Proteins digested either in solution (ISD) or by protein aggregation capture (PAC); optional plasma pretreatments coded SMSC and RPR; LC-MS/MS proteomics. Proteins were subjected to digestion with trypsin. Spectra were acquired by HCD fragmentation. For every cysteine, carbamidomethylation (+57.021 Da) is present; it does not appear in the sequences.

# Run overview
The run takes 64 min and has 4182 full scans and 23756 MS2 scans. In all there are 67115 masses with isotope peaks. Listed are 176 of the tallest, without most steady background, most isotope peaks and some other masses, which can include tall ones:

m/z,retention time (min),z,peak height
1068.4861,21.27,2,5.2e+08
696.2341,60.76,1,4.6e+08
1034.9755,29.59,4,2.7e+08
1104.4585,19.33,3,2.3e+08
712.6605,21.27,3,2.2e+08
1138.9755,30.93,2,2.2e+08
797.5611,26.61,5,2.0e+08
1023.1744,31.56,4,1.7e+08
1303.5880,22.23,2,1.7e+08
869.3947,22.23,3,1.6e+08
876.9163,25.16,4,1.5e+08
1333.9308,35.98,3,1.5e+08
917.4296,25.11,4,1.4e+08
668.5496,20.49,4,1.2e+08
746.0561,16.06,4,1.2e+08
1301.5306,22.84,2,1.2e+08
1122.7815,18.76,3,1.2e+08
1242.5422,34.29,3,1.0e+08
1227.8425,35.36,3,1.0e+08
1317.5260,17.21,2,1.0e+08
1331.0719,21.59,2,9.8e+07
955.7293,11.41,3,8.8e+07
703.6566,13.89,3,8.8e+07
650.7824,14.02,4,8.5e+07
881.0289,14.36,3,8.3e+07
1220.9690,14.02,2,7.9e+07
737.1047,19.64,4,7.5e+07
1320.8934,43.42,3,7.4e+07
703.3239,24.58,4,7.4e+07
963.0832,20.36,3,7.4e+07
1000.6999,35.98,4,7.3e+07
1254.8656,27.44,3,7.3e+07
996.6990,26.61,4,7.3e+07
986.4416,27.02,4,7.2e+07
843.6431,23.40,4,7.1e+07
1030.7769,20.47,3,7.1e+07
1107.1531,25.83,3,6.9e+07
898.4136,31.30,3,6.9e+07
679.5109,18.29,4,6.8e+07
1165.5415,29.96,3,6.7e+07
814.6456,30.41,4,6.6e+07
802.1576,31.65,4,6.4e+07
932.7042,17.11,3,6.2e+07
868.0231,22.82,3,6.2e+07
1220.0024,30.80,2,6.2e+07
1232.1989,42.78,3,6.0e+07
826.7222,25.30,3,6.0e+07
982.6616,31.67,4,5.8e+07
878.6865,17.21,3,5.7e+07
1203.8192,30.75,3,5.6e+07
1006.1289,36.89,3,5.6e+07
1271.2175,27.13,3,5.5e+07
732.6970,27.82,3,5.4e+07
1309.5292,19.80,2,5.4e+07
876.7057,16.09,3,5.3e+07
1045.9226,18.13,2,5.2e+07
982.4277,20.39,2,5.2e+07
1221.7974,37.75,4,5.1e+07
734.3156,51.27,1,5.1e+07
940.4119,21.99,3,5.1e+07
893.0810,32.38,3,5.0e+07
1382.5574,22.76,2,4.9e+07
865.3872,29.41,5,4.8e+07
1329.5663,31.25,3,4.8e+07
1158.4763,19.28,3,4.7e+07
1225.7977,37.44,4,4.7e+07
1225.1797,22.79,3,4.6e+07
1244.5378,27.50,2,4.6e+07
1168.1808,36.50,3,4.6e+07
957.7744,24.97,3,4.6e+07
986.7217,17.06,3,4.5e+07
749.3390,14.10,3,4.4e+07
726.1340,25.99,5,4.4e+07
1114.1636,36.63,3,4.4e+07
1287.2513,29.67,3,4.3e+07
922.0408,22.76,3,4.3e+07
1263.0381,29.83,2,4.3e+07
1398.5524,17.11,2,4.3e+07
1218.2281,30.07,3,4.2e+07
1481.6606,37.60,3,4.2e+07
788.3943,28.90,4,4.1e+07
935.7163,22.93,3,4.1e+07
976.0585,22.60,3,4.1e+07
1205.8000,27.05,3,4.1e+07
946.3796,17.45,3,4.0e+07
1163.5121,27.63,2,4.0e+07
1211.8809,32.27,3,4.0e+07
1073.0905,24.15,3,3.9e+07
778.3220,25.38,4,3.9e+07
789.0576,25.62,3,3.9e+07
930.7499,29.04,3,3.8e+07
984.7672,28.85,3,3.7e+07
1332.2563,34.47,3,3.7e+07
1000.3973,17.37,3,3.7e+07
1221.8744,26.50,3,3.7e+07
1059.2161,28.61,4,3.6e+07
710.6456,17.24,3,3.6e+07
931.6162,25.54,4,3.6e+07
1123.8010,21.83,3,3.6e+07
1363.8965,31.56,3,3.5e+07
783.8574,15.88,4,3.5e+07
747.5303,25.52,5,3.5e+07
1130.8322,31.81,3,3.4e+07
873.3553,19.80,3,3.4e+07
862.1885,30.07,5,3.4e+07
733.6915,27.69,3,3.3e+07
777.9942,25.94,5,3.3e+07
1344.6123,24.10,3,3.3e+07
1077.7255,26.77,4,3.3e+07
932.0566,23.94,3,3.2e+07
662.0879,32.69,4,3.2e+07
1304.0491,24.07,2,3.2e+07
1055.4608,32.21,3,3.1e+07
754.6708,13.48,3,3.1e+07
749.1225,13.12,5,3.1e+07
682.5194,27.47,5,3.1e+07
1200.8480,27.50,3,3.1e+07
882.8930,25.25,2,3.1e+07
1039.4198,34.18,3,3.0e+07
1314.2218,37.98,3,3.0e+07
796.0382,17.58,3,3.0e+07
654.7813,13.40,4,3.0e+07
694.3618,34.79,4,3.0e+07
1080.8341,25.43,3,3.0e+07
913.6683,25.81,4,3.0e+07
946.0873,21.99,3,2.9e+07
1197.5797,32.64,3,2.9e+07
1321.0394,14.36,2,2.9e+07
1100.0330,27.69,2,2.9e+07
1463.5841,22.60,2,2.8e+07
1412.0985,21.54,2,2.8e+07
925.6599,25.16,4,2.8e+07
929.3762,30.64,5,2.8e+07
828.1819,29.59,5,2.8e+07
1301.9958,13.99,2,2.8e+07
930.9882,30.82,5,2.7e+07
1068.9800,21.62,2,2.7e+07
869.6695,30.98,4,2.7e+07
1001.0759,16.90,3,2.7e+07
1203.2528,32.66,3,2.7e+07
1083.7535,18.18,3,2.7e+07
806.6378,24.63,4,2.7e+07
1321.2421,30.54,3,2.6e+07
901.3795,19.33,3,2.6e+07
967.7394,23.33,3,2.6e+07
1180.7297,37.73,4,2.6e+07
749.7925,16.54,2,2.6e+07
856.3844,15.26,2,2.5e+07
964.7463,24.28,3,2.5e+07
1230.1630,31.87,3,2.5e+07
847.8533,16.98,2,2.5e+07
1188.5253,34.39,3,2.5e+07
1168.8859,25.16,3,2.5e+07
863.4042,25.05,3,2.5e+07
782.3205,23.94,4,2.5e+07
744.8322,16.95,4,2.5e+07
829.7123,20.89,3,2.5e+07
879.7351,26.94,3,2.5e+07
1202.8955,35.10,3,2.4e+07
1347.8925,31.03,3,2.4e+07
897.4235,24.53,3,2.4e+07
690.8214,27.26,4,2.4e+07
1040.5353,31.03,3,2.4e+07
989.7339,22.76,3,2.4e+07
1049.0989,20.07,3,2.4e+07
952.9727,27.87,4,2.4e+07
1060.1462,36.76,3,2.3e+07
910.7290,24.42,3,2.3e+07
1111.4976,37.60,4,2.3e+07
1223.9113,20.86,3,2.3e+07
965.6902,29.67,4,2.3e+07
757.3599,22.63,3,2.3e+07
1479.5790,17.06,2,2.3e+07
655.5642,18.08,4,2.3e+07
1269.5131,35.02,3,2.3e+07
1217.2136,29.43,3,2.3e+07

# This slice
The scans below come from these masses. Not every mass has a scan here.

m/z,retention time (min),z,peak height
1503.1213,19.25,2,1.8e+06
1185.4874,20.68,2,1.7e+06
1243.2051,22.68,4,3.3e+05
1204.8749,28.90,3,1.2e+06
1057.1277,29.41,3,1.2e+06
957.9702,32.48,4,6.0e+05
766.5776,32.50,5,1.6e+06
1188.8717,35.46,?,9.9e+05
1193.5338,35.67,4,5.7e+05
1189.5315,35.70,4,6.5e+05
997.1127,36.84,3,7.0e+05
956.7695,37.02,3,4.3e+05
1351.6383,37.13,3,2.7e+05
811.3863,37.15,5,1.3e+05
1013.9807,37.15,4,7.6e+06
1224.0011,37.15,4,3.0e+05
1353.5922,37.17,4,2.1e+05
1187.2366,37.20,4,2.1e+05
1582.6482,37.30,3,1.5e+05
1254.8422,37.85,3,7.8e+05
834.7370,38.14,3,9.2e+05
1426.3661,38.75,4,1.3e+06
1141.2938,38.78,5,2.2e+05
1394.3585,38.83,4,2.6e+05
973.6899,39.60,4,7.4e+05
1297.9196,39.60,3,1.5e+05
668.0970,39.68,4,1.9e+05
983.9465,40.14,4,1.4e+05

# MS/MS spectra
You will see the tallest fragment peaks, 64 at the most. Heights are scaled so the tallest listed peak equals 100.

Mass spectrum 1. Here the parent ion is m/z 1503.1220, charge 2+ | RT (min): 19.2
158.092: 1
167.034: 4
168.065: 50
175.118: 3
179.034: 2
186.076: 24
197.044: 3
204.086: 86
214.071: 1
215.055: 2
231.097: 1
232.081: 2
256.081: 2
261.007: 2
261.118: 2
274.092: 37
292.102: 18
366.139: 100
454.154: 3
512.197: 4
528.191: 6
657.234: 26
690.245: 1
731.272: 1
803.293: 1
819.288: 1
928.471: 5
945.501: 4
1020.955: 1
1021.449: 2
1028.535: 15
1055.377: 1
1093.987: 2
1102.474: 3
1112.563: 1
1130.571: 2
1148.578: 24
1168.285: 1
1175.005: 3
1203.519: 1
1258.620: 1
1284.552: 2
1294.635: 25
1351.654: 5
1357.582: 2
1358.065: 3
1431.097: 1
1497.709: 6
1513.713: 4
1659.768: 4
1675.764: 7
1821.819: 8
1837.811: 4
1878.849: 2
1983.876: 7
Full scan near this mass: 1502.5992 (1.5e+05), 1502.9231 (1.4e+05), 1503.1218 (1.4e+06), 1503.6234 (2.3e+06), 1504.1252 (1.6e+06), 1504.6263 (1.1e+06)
Explained peaks: none made
Putative IDs: no confident match

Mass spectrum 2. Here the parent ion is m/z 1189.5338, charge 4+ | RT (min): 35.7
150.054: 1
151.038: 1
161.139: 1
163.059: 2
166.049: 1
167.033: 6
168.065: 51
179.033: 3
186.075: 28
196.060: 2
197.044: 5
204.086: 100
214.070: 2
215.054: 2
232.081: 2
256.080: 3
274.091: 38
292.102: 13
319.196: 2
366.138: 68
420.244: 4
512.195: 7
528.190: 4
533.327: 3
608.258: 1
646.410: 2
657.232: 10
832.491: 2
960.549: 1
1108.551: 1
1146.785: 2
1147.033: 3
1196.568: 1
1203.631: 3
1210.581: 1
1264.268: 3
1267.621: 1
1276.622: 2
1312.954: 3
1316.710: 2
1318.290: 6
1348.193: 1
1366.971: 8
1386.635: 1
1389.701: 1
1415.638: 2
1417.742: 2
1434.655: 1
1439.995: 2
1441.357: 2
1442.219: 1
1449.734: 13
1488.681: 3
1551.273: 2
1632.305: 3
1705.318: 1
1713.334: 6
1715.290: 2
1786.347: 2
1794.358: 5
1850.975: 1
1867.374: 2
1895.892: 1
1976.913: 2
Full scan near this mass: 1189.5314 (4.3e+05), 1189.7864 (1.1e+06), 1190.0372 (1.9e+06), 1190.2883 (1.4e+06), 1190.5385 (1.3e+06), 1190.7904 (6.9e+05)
Explained peaks: 319.196 (y3); 420.244 (y4); 533.327 (y5); 646.410 (y6); 832.491 (y7); 960.549 (y8); 1203.631 (y10); 1316.710 (y11); 608.258 (b5); 168.065 (ox HexNAc-2H2O); 186.075 (ox HexNAc-H2O); 204.086 (ox HexNAc); 274.091 (ox NeuAc-H2O); 292.102 (ox NeuAc); 366.138 (ox HexHexNAc); 512.195 (ox HexHexNAcFuc); 528.190 (ox Hex2HexNAc); 657.232 (ox HexHexNAcNeuAc); 1196.568 (Y5^3); 1348.193 (Y0^2); 1449.734 (Y1^2); 1551.273 (Y2^2); 1632.305 (Y3^2); 1713.334 (Y4^2); 1794.358 (Y5^2)
Putative IDs:
#1 M[Oxidation]VSHHN[Glycan:HexNAc4Hex5Fuc1NeuAc1]LTTGATLINEQWLLTTAK | 0.90

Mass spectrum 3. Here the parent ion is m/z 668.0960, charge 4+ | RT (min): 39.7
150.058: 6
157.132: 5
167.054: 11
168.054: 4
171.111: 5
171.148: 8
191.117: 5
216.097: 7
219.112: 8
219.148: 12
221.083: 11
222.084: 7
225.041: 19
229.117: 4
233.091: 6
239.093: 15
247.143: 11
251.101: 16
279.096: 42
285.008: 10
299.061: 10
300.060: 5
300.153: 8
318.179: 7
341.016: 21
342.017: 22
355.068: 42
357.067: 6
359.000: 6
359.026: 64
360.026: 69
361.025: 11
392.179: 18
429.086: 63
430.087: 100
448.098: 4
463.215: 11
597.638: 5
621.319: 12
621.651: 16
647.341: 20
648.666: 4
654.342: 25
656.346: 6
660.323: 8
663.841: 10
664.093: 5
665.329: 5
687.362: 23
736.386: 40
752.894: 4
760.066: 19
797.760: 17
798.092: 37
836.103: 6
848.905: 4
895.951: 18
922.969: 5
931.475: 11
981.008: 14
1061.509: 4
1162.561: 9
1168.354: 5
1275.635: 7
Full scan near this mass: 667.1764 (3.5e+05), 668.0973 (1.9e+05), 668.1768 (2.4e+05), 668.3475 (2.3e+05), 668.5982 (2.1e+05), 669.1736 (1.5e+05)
Explained peaks: 647.341 (y7); 300.153 (y9^3); 1061.509 (y10); 1162.561 (y11); 1275.635 (y12); 752.894 (y14^2); 895.951 (y17^2); 597.638 (y17^3); 931.475 (y18^2); 621.319 (y18^3); 981.008 (y19^2); 654.342 (y19^3); 687.362 (y20^3); 736.386 (y21^3); 760.066 (y22^3); 797.760 (y23^3); 836.103 (y24^3); 279.096 (b2); 392.179 (b3); 463.215 (b4); 922.969 (y18-NH3^2); 251.101 (a2); 663.841 (precursor-NH3^4); 318.179 (AFV internal); 621.651 (y18^3 M+1); 664.093 (precursor-NH3^4 M+1); 798.092 (y23^3 M+1)
Putative IDs:
#1 YDLAFVVASQATKLTYNHGGITGSR | 0.99

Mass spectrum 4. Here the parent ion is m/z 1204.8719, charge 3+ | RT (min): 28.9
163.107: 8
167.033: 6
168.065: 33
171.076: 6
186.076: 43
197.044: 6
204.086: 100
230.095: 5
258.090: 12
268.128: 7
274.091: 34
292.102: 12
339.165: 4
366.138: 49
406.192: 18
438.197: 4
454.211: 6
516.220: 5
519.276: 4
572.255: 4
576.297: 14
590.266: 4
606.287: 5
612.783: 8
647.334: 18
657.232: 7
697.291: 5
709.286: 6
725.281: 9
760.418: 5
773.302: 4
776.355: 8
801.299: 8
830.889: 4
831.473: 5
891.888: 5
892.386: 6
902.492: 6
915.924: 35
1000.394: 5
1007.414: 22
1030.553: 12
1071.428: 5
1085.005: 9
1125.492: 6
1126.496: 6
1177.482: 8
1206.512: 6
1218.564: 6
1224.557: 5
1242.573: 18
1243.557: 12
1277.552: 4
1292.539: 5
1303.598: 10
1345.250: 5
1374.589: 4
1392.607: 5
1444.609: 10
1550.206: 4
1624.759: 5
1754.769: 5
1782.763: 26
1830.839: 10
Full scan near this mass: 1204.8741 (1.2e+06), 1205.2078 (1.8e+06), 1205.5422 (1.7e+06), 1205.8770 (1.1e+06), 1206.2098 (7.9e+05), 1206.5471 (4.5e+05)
Explained peaks: none made
Putative IDs: no confident match

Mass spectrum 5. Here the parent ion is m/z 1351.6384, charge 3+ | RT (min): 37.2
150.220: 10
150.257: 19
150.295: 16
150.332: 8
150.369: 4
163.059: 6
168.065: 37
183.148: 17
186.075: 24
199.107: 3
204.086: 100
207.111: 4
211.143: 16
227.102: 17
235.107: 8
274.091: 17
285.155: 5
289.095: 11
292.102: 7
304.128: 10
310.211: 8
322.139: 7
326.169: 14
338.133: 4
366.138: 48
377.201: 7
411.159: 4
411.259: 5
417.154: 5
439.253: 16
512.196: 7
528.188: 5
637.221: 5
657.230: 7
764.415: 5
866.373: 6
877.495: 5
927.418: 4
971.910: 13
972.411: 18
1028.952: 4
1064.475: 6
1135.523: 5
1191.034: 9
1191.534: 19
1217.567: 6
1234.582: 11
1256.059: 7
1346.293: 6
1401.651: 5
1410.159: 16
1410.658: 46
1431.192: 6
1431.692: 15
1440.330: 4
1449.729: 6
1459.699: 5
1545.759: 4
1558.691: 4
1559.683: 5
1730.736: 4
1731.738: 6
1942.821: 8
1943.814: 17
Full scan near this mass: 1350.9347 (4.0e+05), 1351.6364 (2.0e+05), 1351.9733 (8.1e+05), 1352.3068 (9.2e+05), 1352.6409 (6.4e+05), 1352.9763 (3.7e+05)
Explained peaks: 377.201 (y3); 927.418 (y7); 1064.475 (y8); 1558.691 (y12); 1730.736 (y14); 1942.821 (y16); 971.910 (y16^2); 1191.034 (y20^2); 1410.159 (y24^2); 1459.699 (y25^2); 235.107 (b2); 322.139 (b3); 1135.523 (b10); 1234.582 (b11); 1401.651 (y24-NH3^2); 304.128 (b3-H2O); 1217.567 (b11-NH3); 207.111 (a2); 972.411 (y16^2 M+1); 1191.534 (y20^2 M+1); 1410.658 (y24^2 M+1); 1559.683 (y12 M+1); 1731.738 (y14 M+1); 1943.814 (y16 M+1)
Putative IDs:
#1 YASICQQNGLVPIVEPEVIPDGDHDLEHCQYVTEK | 0.90

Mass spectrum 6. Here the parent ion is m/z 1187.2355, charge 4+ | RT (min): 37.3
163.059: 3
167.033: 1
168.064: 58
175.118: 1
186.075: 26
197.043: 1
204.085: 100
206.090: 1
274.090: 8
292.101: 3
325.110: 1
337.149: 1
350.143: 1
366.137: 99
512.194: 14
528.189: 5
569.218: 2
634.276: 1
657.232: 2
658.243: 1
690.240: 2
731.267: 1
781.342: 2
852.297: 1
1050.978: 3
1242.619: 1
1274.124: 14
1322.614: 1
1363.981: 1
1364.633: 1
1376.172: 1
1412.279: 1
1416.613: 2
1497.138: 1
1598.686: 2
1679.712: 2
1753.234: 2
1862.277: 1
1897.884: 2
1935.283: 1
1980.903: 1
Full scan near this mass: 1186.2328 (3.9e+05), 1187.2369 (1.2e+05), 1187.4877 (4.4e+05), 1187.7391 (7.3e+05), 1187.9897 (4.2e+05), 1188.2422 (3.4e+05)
Explained peaks: 175.118 (y1); 634.276 (y5); 781.342 (y6); 1322.614 (y10); 168.064 (ox HexNAc-2H2O); 186.075 (ox HexNAc-H2O); 204.085 (ox HexNAc); 366.137 (ox HexHexNAc); 512.194 (ox HexHexNAcFuc); 528.189 (ox Hex2HexNAc); 1050.978 (Y1^2); 1897.884 (Y0)
Putative IDs:
#1 NFSVQWNQIFSENER plus an N-glycan near 2848 Da; its composition is open | 0.90

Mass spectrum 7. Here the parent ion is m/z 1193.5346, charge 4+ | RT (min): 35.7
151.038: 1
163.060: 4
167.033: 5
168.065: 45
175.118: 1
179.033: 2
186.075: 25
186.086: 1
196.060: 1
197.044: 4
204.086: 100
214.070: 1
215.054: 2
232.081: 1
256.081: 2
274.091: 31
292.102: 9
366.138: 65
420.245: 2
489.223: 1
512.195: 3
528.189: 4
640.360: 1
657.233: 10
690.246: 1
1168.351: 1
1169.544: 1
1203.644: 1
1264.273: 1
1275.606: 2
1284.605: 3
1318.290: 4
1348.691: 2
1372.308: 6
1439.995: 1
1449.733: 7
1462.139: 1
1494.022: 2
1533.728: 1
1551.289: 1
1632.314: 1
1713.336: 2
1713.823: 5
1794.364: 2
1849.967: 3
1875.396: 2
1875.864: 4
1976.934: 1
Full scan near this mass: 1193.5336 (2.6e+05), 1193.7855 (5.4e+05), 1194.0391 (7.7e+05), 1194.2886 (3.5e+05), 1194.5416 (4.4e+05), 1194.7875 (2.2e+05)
Explained peaks: none made
Putative IDs: no reliable match

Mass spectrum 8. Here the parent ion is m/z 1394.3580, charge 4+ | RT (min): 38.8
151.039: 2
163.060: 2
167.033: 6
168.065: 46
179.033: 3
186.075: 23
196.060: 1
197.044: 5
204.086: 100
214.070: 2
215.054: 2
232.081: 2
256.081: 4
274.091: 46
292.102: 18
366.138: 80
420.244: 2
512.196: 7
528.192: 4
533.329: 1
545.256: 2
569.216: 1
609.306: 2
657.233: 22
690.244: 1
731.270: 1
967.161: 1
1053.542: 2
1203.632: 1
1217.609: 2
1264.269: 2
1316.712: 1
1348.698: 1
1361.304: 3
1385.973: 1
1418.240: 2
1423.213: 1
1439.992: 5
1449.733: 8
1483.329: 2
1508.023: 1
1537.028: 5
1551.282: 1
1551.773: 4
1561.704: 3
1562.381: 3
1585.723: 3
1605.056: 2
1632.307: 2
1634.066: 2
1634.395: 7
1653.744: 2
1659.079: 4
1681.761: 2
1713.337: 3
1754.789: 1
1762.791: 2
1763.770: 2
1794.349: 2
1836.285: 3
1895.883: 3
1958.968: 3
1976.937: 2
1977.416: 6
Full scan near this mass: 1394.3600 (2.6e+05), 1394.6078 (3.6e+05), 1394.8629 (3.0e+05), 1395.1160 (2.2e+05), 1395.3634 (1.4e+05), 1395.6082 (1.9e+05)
Explained peaks: none made
Putative IDs: not identified

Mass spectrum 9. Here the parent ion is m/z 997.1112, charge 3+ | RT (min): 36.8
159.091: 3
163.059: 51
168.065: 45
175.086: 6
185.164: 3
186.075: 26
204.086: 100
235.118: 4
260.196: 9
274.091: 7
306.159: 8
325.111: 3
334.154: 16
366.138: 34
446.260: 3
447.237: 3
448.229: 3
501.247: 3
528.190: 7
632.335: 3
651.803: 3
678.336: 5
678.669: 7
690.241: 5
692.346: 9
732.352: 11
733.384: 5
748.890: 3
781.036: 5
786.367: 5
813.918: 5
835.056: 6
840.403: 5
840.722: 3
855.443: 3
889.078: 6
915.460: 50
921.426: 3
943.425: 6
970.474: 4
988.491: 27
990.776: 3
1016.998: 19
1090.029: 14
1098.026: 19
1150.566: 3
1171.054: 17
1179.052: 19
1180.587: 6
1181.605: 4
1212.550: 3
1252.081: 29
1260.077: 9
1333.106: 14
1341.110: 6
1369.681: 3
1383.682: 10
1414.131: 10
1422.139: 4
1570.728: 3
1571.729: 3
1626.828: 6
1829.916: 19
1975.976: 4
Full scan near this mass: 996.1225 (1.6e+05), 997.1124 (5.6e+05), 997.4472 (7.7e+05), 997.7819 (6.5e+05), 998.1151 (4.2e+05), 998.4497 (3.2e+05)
Explained peaks: 260.196 (y2); 446.260 (y4); 632.335 (y5); 733.384 (y6); 334.154 (b2); 447.237 (b3); 732.352 (b12-NH3^2); 306.159 (a2); 168.065 (ox HexNAc-2H2O); 186.075 (ox HexNAc-H2O); 204.086 (ox HexNAc); 366.138 (ox HexHexNAc); 528.190 (ox Hex2HexNAc); 678.336 (Y2^3); 786.367 (Y4^3); 813.918 (Y0^2); 915.460 (Y1^2); 988.491 (Y1+Fuc^2); 1016.998 (Y2^2); 1090.029 (Y2+Fuc^2); 1098.026 (Y3^2); 1179.052 (Y4^2); 1260.077 (Y5^2); 1626.828 (Y0); 1829.916 (Y1); 1975.976 (Y1+Fuc); 235.118 (PH internal); 448.229 (PHNV internal); 501.247 (NVTW internal); 159.091 (imm. W); 678.669 (Y2^3 M+1)
Putative IDs:
#1 FWLPHNVTWADLK plus an N-glycan near 1362 Da; its composition is open | 0.90

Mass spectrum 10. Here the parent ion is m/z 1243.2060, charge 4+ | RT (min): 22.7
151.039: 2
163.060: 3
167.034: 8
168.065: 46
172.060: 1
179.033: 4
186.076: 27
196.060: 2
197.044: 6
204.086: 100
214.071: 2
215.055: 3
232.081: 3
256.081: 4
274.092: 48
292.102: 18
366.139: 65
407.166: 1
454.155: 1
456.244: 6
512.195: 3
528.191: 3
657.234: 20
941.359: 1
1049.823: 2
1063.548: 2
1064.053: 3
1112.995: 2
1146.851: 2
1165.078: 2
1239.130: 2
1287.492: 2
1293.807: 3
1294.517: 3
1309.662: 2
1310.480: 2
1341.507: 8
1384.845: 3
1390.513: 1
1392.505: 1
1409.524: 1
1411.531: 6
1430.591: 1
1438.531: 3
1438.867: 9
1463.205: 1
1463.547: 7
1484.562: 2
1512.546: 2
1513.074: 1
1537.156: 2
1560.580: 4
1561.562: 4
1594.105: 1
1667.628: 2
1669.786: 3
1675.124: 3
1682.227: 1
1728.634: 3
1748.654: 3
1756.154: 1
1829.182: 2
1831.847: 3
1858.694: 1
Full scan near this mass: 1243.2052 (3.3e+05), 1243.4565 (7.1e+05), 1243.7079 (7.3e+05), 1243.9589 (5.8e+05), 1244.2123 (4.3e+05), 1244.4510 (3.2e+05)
Explained peaks: none made
Putative IDs: no peptide assigned

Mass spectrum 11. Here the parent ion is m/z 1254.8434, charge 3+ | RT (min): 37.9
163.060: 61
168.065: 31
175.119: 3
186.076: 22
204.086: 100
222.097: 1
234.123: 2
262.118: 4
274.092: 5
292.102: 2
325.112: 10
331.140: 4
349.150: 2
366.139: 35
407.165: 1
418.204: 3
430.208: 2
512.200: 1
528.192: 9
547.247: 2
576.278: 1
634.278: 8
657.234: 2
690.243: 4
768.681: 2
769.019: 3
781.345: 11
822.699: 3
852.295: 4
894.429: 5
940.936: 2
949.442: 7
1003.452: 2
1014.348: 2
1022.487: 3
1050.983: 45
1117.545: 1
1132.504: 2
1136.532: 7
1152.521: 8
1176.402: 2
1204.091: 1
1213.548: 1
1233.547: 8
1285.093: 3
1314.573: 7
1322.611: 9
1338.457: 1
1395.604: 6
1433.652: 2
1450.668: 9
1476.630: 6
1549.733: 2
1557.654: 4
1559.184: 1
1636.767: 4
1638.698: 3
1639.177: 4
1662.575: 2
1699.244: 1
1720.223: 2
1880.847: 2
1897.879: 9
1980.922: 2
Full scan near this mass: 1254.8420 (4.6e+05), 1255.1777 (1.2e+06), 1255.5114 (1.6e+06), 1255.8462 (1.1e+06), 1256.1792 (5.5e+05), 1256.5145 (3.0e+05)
Explained peaks: 175.119 (y1); 418.204 (y3); 547.247 (y4); 634.278 (y5); 781.345 (y6); 894.429 (y7); 1022.487 (y8); 1136.532 (y9); 1322.611 (y10); 1450.668 (y11); 1549.733 (y12); 1636.767 (y13); 262.118 (b2); 349.150 (b3); 576.278 (b5); 1117.545 (b9); 1433.652 (y11-NH3); 331.140 (b3-H2O); 430.208 (b4-H2O); 234.123 (a2); 168.065 (ox HexNAc-2H2O); 186.076 (ox HexNAc-H2O); 204.086 (ox HexNAc); 366.139 (ox HexHexNAc); 528.192 (ox Hex2HexNAc); 768.681 (Y2^3); 822.699 (Y3^3); 949.442 (Y0^2); 1050.983 (Y1^2); 1152.521 (Y2^2); 1233.547 (Y3^2); 1314.573 (Y4^2); 1395.604 (Y5^2); 1897.879 (Y0); 769.019 (Y2^3 M+1)
Putative IDs:
#1 NFSVQWNQIFSENER, glycosylated (about 1865 Da of glycan, composition uncertain) | 0.90

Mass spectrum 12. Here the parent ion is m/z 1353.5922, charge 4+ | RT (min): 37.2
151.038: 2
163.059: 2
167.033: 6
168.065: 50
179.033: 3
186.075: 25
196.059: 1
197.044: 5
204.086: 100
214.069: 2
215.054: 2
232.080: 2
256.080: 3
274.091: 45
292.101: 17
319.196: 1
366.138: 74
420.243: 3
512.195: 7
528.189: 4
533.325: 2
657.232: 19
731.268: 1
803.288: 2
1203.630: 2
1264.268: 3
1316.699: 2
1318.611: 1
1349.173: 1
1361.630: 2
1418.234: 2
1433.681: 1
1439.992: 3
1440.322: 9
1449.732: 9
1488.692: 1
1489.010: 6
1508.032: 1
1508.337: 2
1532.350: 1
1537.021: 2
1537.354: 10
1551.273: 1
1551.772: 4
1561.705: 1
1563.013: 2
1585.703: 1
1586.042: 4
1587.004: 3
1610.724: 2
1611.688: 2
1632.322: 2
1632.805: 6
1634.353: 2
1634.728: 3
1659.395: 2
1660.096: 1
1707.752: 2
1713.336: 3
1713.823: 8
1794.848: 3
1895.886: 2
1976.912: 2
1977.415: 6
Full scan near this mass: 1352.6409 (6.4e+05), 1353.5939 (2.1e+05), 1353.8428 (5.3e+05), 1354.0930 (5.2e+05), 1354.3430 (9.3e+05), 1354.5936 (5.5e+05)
Explained peaks: 319.196 (y3); 420.243 (y4); 533.325 (y5); 1203.630 (y10); 168.065 (ox HexNAc-2H2O); 186.075 (ox HexNAc-H2O); 204.086 (ox HexNAc); 274.091 (ox NeuAc-H2O); 292.101 (ox NeuAc); 366.138 (ox HexHexNAc); 512.195 (ox HexHexNAcFuc); 528.189 (ox Hex2HexNAc); 657.232 (ox HexHexNAcNeuAc); 1449.732 (Y1^2); 1551.273 (Y2^2); 1551.772 (Y2^2 M+1)
Putative IDs:
#1 M[Oxidation]VSHHN[Glycan:HexNAc5Hex6Fuc1NeuAc2]LTTGATLINEQWLLTTAK | 0.90

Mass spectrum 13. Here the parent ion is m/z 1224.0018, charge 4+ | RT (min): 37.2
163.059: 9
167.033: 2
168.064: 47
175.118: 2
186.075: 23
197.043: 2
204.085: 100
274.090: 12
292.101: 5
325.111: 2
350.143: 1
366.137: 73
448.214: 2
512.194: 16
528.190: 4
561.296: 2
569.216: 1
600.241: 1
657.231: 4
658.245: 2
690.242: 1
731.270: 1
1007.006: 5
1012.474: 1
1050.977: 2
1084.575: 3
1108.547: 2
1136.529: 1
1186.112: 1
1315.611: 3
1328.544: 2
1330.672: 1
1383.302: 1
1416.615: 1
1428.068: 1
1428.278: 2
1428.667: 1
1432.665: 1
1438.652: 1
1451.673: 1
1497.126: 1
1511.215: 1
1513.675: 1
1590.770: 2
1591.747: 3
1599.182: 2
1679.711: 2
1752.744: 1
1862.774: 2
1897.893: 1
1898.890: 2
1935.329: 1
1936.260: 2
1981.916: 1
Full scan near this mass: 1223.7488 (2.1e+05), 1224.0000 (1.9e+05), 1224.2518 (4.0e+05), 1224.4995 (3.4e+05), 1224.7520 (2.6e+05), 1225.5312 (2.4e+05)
Explained peaks: 175.118 (y1); 1136.529 (y9); 448.214 (b4); 1432.665 (y11-H2O); 168.064 (ox HexNAc-2H2O); 186.075 (ox HexNAc-H2O); 204.085 (ox HexNAc); 274.090 (ox NeuAc-H2O); 292.101 (ox NeuAc); 366.137 (ox HexHexNAc); 512.194 (ox HexHexNAcFuc); 528.190 (ox Hex2HexNAc); 657.231 (ox HexHexNAcNeuAc); 1050.977 (Y1^2); 1897.893 (Y0); 1898.890 (Y0 M+1)
Putative IDs:
#1 N[Glycan:HexNAc7Hex7Fuc1NeuAc1]FSVQWNQIFSENER via the M+2 peak | 0.90

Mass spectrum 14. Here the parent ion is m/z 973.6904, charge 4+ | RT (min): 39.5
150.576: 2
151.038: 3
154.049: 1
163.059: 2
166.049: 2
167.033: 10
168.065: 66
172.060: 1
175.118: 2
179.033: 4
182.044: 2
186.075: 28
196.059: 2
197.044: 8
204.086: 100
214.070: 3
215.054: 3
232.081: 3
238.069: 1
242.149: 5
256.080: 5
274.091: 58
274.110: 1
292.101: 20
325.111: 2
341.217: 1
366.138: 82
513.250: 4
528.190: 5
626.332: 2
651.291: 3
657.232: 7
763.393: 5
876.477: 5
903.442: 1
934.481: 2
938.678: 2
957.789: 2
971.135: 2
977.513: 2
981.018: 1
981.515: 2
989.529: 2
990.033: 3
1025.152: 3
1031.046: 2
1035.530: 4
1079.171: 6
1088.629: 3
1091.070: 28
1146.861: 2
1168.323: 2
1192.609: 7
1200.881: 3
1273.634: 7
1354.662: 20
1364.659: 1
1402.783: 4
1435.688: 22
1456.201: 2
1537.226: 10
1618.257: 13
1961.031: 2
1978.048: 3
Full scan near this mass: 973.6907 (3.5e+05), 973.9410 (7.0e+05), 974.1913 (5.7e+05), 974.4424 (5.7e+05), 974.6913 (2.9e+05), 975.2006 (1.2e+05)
Explained peaks: 175.118 (y1); 513.250 (y4); 626.332 (y5); 763.393 (y6); 876.477 (y7); 1088.629 (y9); 1402.783 (y12); 168.065 (ox HexNAc-2H2O); 186.075 (ox HexNAc-H2O); 204.086 (ox HexNAc); 274.091 (ox NeuAc-H2O); 292.101 (ox NeuAc); 366.138 (ox HexHexNAc); 528.190 (ox Hex2HexNAc); 657.232 (ox HexHexNAcNeuAc); 903.442 (Y4^3); 989.529 (Y0^2); 1091.070 (Y1^2); 1192.609 (Y2^2); 1273.634 (Y3^2); 1354.662 (Y4^2); 1435.688 (Y5^2); 1978.048 (Y0); 341.217 (NLL internal); 990.033 (Y0^2 M+1)
Putative IDs:
#1 NSFN[Glycan:HexNAc4Hex5NeuAc1]ISNLLVLHLSHNR | 0.90

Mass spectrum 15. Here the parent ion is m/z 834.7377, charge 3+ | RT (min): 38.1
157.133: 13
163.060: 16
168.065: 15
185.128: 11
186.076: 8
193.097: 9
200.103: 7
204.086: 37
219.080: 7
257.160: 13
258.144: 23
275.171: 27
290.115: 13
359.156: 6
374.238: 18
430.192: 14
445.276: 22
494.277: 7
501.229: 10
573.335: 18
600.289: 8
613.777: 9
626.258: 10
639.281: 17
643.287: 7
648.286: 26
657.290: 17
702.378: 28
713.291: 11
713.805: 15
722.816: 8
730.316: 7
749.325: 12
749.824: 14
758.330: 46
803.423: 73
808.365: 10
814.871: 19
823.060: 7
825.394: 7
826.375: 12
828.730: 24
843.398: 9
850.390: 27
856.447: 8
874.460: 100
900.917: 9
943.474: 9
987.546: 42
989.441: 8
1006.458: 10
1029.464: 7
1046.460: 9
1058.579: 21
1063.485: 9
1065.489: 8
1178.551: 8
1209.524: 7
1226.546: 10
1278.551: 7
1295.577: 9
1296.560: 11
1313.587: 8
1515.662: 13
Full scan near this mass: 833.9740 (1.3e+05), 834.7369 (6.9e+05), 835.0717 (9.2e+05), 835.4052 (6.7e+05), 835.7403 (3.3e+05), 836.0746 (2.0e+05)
Explained peaks: 275.171 (y2); 374.238 (y3); 445.276 (y4); 573.335 (y5); 702.378 (y6); 803.423 (y7); 874.460 (y8); 987.546 (y9); 494.277 (y9^2); 1058.579 (y10); 643.287 (b5); 730.316 (b6); 843.398 (b7); 1006.458 (b8); 1063.485 (b9); 1226.546 (b10); 613.777 (b10^2); 1313.587 (b11); 657.290 (b11^2); 722.816 (b12^2); 1515.662 (b13); 758.330 (b13^2); 814.871 (b14^2); 850.390 (b15^2); 900.917 (b16^2); 1029.464 (b18^2); 1178.551 (b21^2); 257.160 (y2-H2O); 258.144 (y2-NH3); 856.447 (y8-H2O); 626.258 (b5-NH3); 713.291 (b6-NH3); 825.394 (b7-H2O); 826.375 (b7-NH3); 989.441 (b8-NH3); 1046.460 (b9-NH3); 1209.524 (b10-NH3); 1295.577 (b11-H2O); 1296.560 (b11-NH3); 648.286 (b11-H2O^2); 713.805 (b12-H2O^2); 749.325 (b13-H2O^2); 749.824 (b13-NH3^2); 828.730 (precursor-H2O^3); 157.133 (AI-CO internal); 185.128 (AI internal); 200.103 (QA internal); 219.080 (SM internal); 290.115 (SMA internal); 359.156 (TEQ internal); 430.192 (ATEQ internal)
Putative IDs:
#1 QYDVHSLYGYSMAIATEQAVQK | 0.99

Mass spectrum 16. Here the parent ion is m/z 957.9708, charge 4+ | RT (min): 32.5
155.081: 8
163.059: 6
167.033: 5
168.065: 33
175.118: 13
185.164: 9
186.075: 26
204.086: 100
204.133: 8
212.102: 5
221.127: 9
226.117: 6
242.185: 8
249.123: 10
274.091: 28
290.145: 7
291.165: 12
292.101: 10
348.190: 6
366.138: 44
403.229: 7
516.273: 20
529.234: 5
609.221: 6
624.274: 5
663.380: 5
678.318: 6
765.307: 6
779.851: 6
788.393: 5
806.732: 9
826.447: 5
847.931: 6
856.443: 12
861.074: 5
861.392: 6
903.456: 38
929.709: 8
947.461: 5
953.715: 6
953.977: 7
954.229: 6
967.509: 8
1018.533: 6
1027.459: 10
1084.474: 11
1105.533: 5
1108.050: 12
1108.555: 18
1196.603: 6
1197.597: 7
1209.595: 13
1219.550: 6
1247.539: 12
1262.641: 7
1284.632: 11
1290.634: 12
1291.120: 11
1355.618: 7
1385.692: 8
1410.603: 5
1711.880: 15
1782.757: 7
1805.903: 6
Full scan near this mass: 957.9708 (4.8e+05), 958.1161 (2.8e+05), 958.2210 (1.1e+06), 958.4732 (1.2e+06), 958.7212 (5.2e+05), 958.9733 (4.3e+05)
Explained peaks: 204.133 (y2); 291.165 (y3); 516.273 (y6); 788.393 (y9); 1805.903 (y18); 903.456 (y18^2); 967.509 (y19^2); 529.234 (b5); 1027.459 (b9); 1084.474 (b10); 1247.539 (b11); 624.274 (b11^2); 1410.603 (b12); 1782.757 (b16); 1219.550 (a11); 953.715 (precursor-NH3^4); 226.117 (APG internal)
Putative IDs:
#1 DAGERPCLQGYYTAAELKPVLDRPPQDSNAPGASGK | 0.90

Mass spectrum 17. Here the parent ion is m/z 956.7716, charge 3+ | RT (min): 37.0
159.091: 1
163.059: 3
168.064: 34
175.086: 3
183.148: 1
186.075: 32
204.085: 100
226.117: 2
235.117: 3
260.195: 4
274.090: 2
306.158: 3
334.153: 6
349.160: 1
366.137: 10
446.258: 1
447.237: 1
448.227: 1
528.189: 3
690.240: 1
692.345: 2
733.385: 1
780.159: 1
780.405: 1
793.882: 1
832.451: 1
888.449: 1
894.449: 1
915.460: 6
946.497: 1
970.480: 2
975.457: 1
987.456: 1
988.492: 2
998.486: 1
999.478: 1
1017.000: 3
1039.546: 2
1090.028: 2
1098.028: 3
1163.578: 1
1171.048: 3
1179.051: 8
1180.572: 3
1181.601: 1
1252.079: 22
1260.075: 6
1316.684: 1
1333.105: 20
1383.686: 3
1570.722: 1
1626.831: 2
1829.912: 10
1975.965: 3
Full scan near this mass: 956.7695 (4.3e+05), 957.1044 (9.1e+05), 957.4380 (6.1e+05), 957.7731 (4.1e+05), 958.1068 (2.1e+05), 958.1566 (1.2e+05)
Explained peaks: 260.195 (y2); 446.258 (y4); 733.385 (y6); 832.451 (y7); 946.497 (y8); 334.153 (b2); 447.237 (b3); 894.449 (b7); 1163.578 (b9-H2O); 306.158 (a2); 168.064 (ox HexNAc-2H2O); 186.075 (ox HexNAc-H2O); 204.085 (ox HexNAc); 366.137 (ox HexHexNAc); 528.189 (ox Hex2HexNAc); 915.460 (Y1^2); 988.492 (Y1+Fuc^2); 1017.000 (Y2^2); 1090.028 (Y2+Fuc^2); 1098.028 (Y3^2); 1179.051 (Y4^2); 1260.075 (Y5^2); 1626.831 (Y0); 1829.912 (Y1); 1975.965 (Y1+Fuc); 235.117 (PH internal); 349.160 (PHN internal); 448.227 (PHNV internal); 159.091 (imm. W)
Putative IDs:
#1 FWLPHN[Glycan:HexNAc3Hex3Fuc1]VTWADLK | 0.90

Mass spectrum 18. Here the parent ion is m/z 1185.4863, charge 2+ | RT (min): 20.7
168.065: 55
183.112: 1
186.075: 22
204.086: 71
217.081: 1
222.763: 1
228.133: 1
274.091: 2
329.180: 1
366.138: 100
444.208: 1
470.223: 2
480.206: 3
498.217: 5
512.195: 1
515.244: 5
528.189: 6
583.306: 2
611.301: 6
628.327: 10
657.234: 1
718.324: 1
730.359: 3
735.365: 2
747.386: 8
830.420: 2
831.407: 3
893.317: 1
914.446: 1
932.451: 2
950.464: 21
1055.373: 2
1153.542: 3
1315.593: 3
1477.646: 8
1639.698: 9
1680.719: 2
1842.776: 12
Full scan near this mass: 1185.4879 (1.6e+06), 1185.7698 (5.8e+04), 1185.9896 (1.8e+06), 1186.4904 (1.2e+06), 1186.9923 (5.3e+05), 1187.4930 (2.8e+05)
Explained peaks: none made
Putative IDs: no reliable match

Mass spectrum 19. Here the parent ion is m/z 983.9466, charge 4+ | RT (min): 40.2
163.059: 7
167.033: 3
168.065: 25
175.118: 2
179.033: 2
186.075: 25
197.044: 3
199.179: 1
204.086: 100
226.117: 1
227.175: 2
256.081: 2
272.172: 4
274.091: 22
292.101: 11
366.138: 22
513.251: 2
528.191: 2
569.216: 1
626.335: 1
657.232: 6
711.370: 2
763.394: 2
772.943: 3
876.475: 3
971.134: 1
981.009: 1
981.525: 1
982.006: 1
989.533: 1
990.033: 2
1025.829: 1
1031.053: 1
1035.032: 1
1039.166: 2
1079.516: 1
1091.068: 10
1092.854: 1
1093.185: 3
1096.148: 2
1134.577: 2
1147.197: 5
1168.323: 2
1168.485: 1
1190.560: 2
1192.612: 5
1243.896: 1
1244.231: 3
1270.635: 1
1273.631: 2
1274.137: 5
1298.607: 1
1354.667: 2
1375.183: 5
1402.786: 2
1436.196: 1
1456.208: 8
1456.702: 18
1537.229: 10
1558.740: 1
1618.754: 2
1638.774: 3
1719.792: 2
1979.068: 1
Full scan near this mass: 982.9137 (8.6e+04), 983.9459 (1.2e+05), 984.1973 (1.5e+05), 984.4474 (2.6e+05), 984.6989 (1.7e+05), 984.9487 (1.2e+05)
Explained peaks: 175.118 (y1); 513.251 (y4); 626.335 (y5); 763.394 (y6); 876.475 (y7); 1402.786 (y12); 168.065 (ox HexNAc-2H2O); 186.075 (ox HexNAc-H2O); 204.086 (ox HexNAc); 274.091 (ox NeuAc-H2O); 292.101 (ox NeuAc); 366.138 (ox HexHexNAc); 528.191 (ox Hex2HexNAc); 657.232 (ox HexHexNAcNeuAc); 989.533 (Y0^2); 1091.068 (Y1^2); 1192.612 (Y2^2); 1273.631 (Y3^2); 1354.667 (Y4^2); 199.179 (LL-CO internal); 227.175 (LL internal); 990.033 (Y0^2 M+1); 1274.137 (Y3^2 M+1)
Putative IDs:
#1 NSFN[Glycan:HexNAc5Hex4NeuAc1]ISNLLVLHLSHNR | 0.90

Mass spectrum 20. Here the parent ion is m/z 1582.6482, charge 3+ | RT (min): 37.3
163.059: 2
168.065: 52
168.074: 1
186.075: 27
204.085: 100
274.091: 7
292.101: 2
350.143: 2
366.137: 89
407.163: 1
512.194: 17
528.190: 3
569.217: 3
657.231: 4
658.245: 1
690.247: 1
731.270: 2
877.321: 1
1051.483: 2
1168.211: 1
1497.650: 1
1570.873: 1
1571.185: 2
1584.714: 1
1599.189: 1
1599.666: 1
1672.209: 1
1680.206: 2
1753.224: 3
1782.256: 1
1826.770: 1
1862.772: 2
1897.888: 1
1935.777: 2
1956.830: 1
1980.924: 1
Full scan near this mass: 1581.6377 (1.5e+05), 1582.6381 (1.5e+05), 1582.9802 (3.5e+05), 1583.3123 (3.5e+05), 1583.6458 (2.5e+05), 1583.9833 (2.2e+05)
Explained peaks: none made
Putative IDs: not identified

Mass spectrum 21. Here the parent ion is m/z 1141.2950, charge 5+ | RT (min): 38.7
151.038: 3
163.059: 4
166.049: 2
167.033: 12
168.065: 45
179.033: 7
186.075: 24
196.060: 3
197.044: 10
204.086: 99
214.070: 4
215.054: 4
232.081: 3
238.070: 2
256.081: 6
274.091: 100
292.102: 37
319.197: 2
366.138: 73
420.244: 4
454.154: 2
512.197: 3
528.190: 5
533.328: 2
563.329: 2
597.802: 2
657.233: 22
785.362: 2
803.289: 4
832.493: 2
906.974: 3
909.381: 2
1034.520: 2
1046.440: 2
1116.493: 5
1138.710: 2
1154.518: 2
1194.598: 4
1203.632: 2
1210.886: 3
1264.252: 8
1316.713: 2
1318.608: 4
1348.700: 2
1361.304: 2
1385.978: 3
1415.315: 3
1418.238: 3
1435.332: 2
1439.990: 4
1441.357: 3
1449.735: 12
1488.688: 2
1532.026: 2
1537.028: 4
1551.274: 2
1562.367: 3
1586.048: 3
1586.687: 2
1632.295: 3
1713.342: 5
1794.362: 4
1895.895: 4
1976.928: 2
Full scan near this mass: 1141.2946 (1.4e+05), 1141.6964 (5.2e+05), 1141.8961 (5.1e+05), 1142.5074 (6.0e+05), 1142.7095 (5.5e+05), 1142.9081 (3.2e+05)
Explained peaks: 319.197 (y3); 420.244 (y4); 533.328 (y5); 832.493 (y7); 1203.632 (y10); 1316.713 (y11); 168.065 (ox HexNAc-2H2O); 186.075 (ox HexNAc-H2O); 204.086 (ox HexNAc); 274.091 (ox NeuAc-H2O); 292.102 (ox NeuAc); 366.138 (ox HexHexNAc); 512.197 (ox HexHexNAcFuc); 528.190 (ox Hex2HexNAc); 657.233 (ox HexHexNAcNeuAc); 1034.520 (Y2^3); 1449.735 (Y1^2); 1551.274 (Y2^2); 1632.295 (Y3^2); 1794.362 (Y5^2)
Putative IDs:
#1 M[Oxidation]VSHHN[Glycan:HexNAc5Hex6Fuc1NeuAc3]LTTGATLINEQWLLTTAK | 0.90

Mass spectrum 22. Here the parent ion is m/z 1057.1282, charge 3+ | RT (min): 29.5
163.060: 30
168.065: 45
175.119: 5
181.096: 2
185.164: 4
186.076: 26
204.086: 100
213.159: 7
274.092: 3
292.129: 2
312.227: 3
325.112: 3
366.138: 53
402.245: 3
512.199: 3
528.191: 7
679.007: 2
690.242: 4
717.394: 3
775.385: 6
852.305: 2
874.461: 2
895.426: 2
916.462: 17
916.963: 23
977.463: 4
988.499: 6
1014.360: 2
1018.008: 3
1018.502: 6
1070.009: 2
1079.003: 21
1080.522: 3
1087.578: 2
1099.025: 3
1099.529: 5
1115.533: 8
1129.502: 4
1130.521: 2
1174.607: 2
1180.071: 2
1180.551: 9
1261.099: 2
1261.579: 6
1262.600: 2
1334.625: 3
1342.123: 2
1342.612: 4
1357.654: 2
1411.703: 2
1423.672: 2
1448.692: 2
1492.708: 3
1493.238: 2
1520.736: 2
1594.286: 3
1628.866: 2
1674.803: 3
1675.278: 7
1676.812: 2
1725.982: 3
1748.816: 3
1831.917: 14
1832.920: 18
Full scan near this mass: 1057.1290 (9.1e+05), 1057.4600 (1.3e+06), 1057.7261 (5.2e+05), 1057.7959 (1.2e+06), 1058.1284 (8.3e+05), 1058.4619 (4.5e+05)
Explained peaks: 175.119 (y1); 213.159 (b2); 312.227 (b3); 717.394 (b6); 895.426 (y7-NH3); 185.164 (a2); 168.065 (ox HexNAc-2H2O); 186.076 (ox HexNAc-H2O); 204.086 (ox HexNAc); 366.138 (ox HexHexNAc); 528.191 (ox Hex2HexNAc); 679.007 (Y2^3); 916.462 (Y1^2); 1018.008 (Y2^2); 1099.025 (Y3^2); 1180.071 (Y4^2); 1261.099 (Y5^2); 1628.866 (Y0); 1831.917 (Y1); 916.963 (Y1^2 M+1); 1018.502 (Y2^2 M+1); 1099.529 (Y3^2 M+1); 1832.920 (Y1 M+1)
Putative IDs:
#1 IVVYNQPYINYSR, glycosylated (about 1541 Da of glycan, composition uncertain) | 0.90

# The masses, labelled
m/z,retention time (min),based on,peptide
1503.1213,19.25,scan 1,no label
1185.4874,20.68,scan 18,no label
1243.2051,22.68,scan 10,no label
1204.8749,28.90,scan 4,no label
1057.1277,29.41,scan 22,"IVVYNQPYINYSR, glycosylated (about 1541 Da of glycan, composition uncertain)"
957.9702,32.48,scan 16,DAGERPCLQGYYTAAELKPVLDRPPQDSNAPGASGK
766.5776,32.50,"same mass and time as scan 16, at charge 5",DAGERPCLQGYYTAAELKPVLDRPPQDSNAPGASGK
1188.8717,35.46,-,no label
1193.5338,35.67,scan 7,no label
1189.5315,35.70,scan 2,M[Oxidation]VSHHN[Glycan:HexNAc4Hex5Fuc1NeuAc1]LTTGATLINEQWLLTTAK
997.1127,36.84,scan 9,"FWLPHNVTWADLK with an N-glycan of about 1362 Da, composition not settled"
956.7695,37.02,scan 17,FWLPHN[Glycan:HexNAc3Hex3Fuc1]VTWADLK
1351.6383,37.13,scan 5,YASICQQNGLVPIVEPEVIPDGDHDLEHCQYVTEK
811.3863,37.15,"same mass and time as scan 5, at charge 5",YASICQQNGLVPIVEPEVIPDGDHDLEHCQYVTEK
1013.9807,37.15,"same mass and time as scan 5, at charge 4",YASICQQNGLVPIVEPEVIPDGDHDLEHCQYVTEK
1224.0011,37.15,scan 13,N[Glycan:HexNAc7Hex7Fuc1NeuAc1]FSVQWNQIFSENER via the M+2 peak
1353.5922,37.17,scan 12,M[Oxidation]VSHHN[Glycan:HexNAc5Hex6Fuc1NeuAc2]LTTGATLINEQWLLTTAK
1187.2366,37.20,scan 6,NFSVQWNQIFSENER carrying about 2848 Da of N-glycan of unsettled composition
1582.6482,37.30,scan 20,no label
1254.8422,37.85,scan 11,NFSVQWNQIFSENER plus an N-glycan near 1865 Da; its composition is open
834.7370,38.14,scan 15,QYDVHSLYGYSMAIATEQAVQK
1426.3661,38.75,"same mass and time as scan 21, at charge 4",M[Oxidation]VSHHN[Glycan:HexNAc5Hex6Fuc1NeuAc3]LTTGATLINEQWLLTTAK
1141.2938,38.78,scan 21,M[Oxidation]VSHHN[Glycan:HexNAc5Hex6Fuc1NeuAc3]LTTGATLINEQWLLTTAK
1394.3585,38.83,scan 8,no label
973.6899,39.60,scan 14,NSFN[Glycan:HexNAc4Hex5NeuAc1]ISNLLVLHLSHNR
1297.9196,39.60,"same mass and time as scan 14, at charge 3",NSFN[Glycan:HexNAc4Hex5NeuAc1]ISNLLVLHLSHNR
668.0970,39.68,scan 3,YDLAFVVASQATKLTYNHGGITGSR
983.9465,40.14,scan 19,NSFN[Glycan:HexNAc5Hex4NeuAc1]ISNLLVLHLSHNR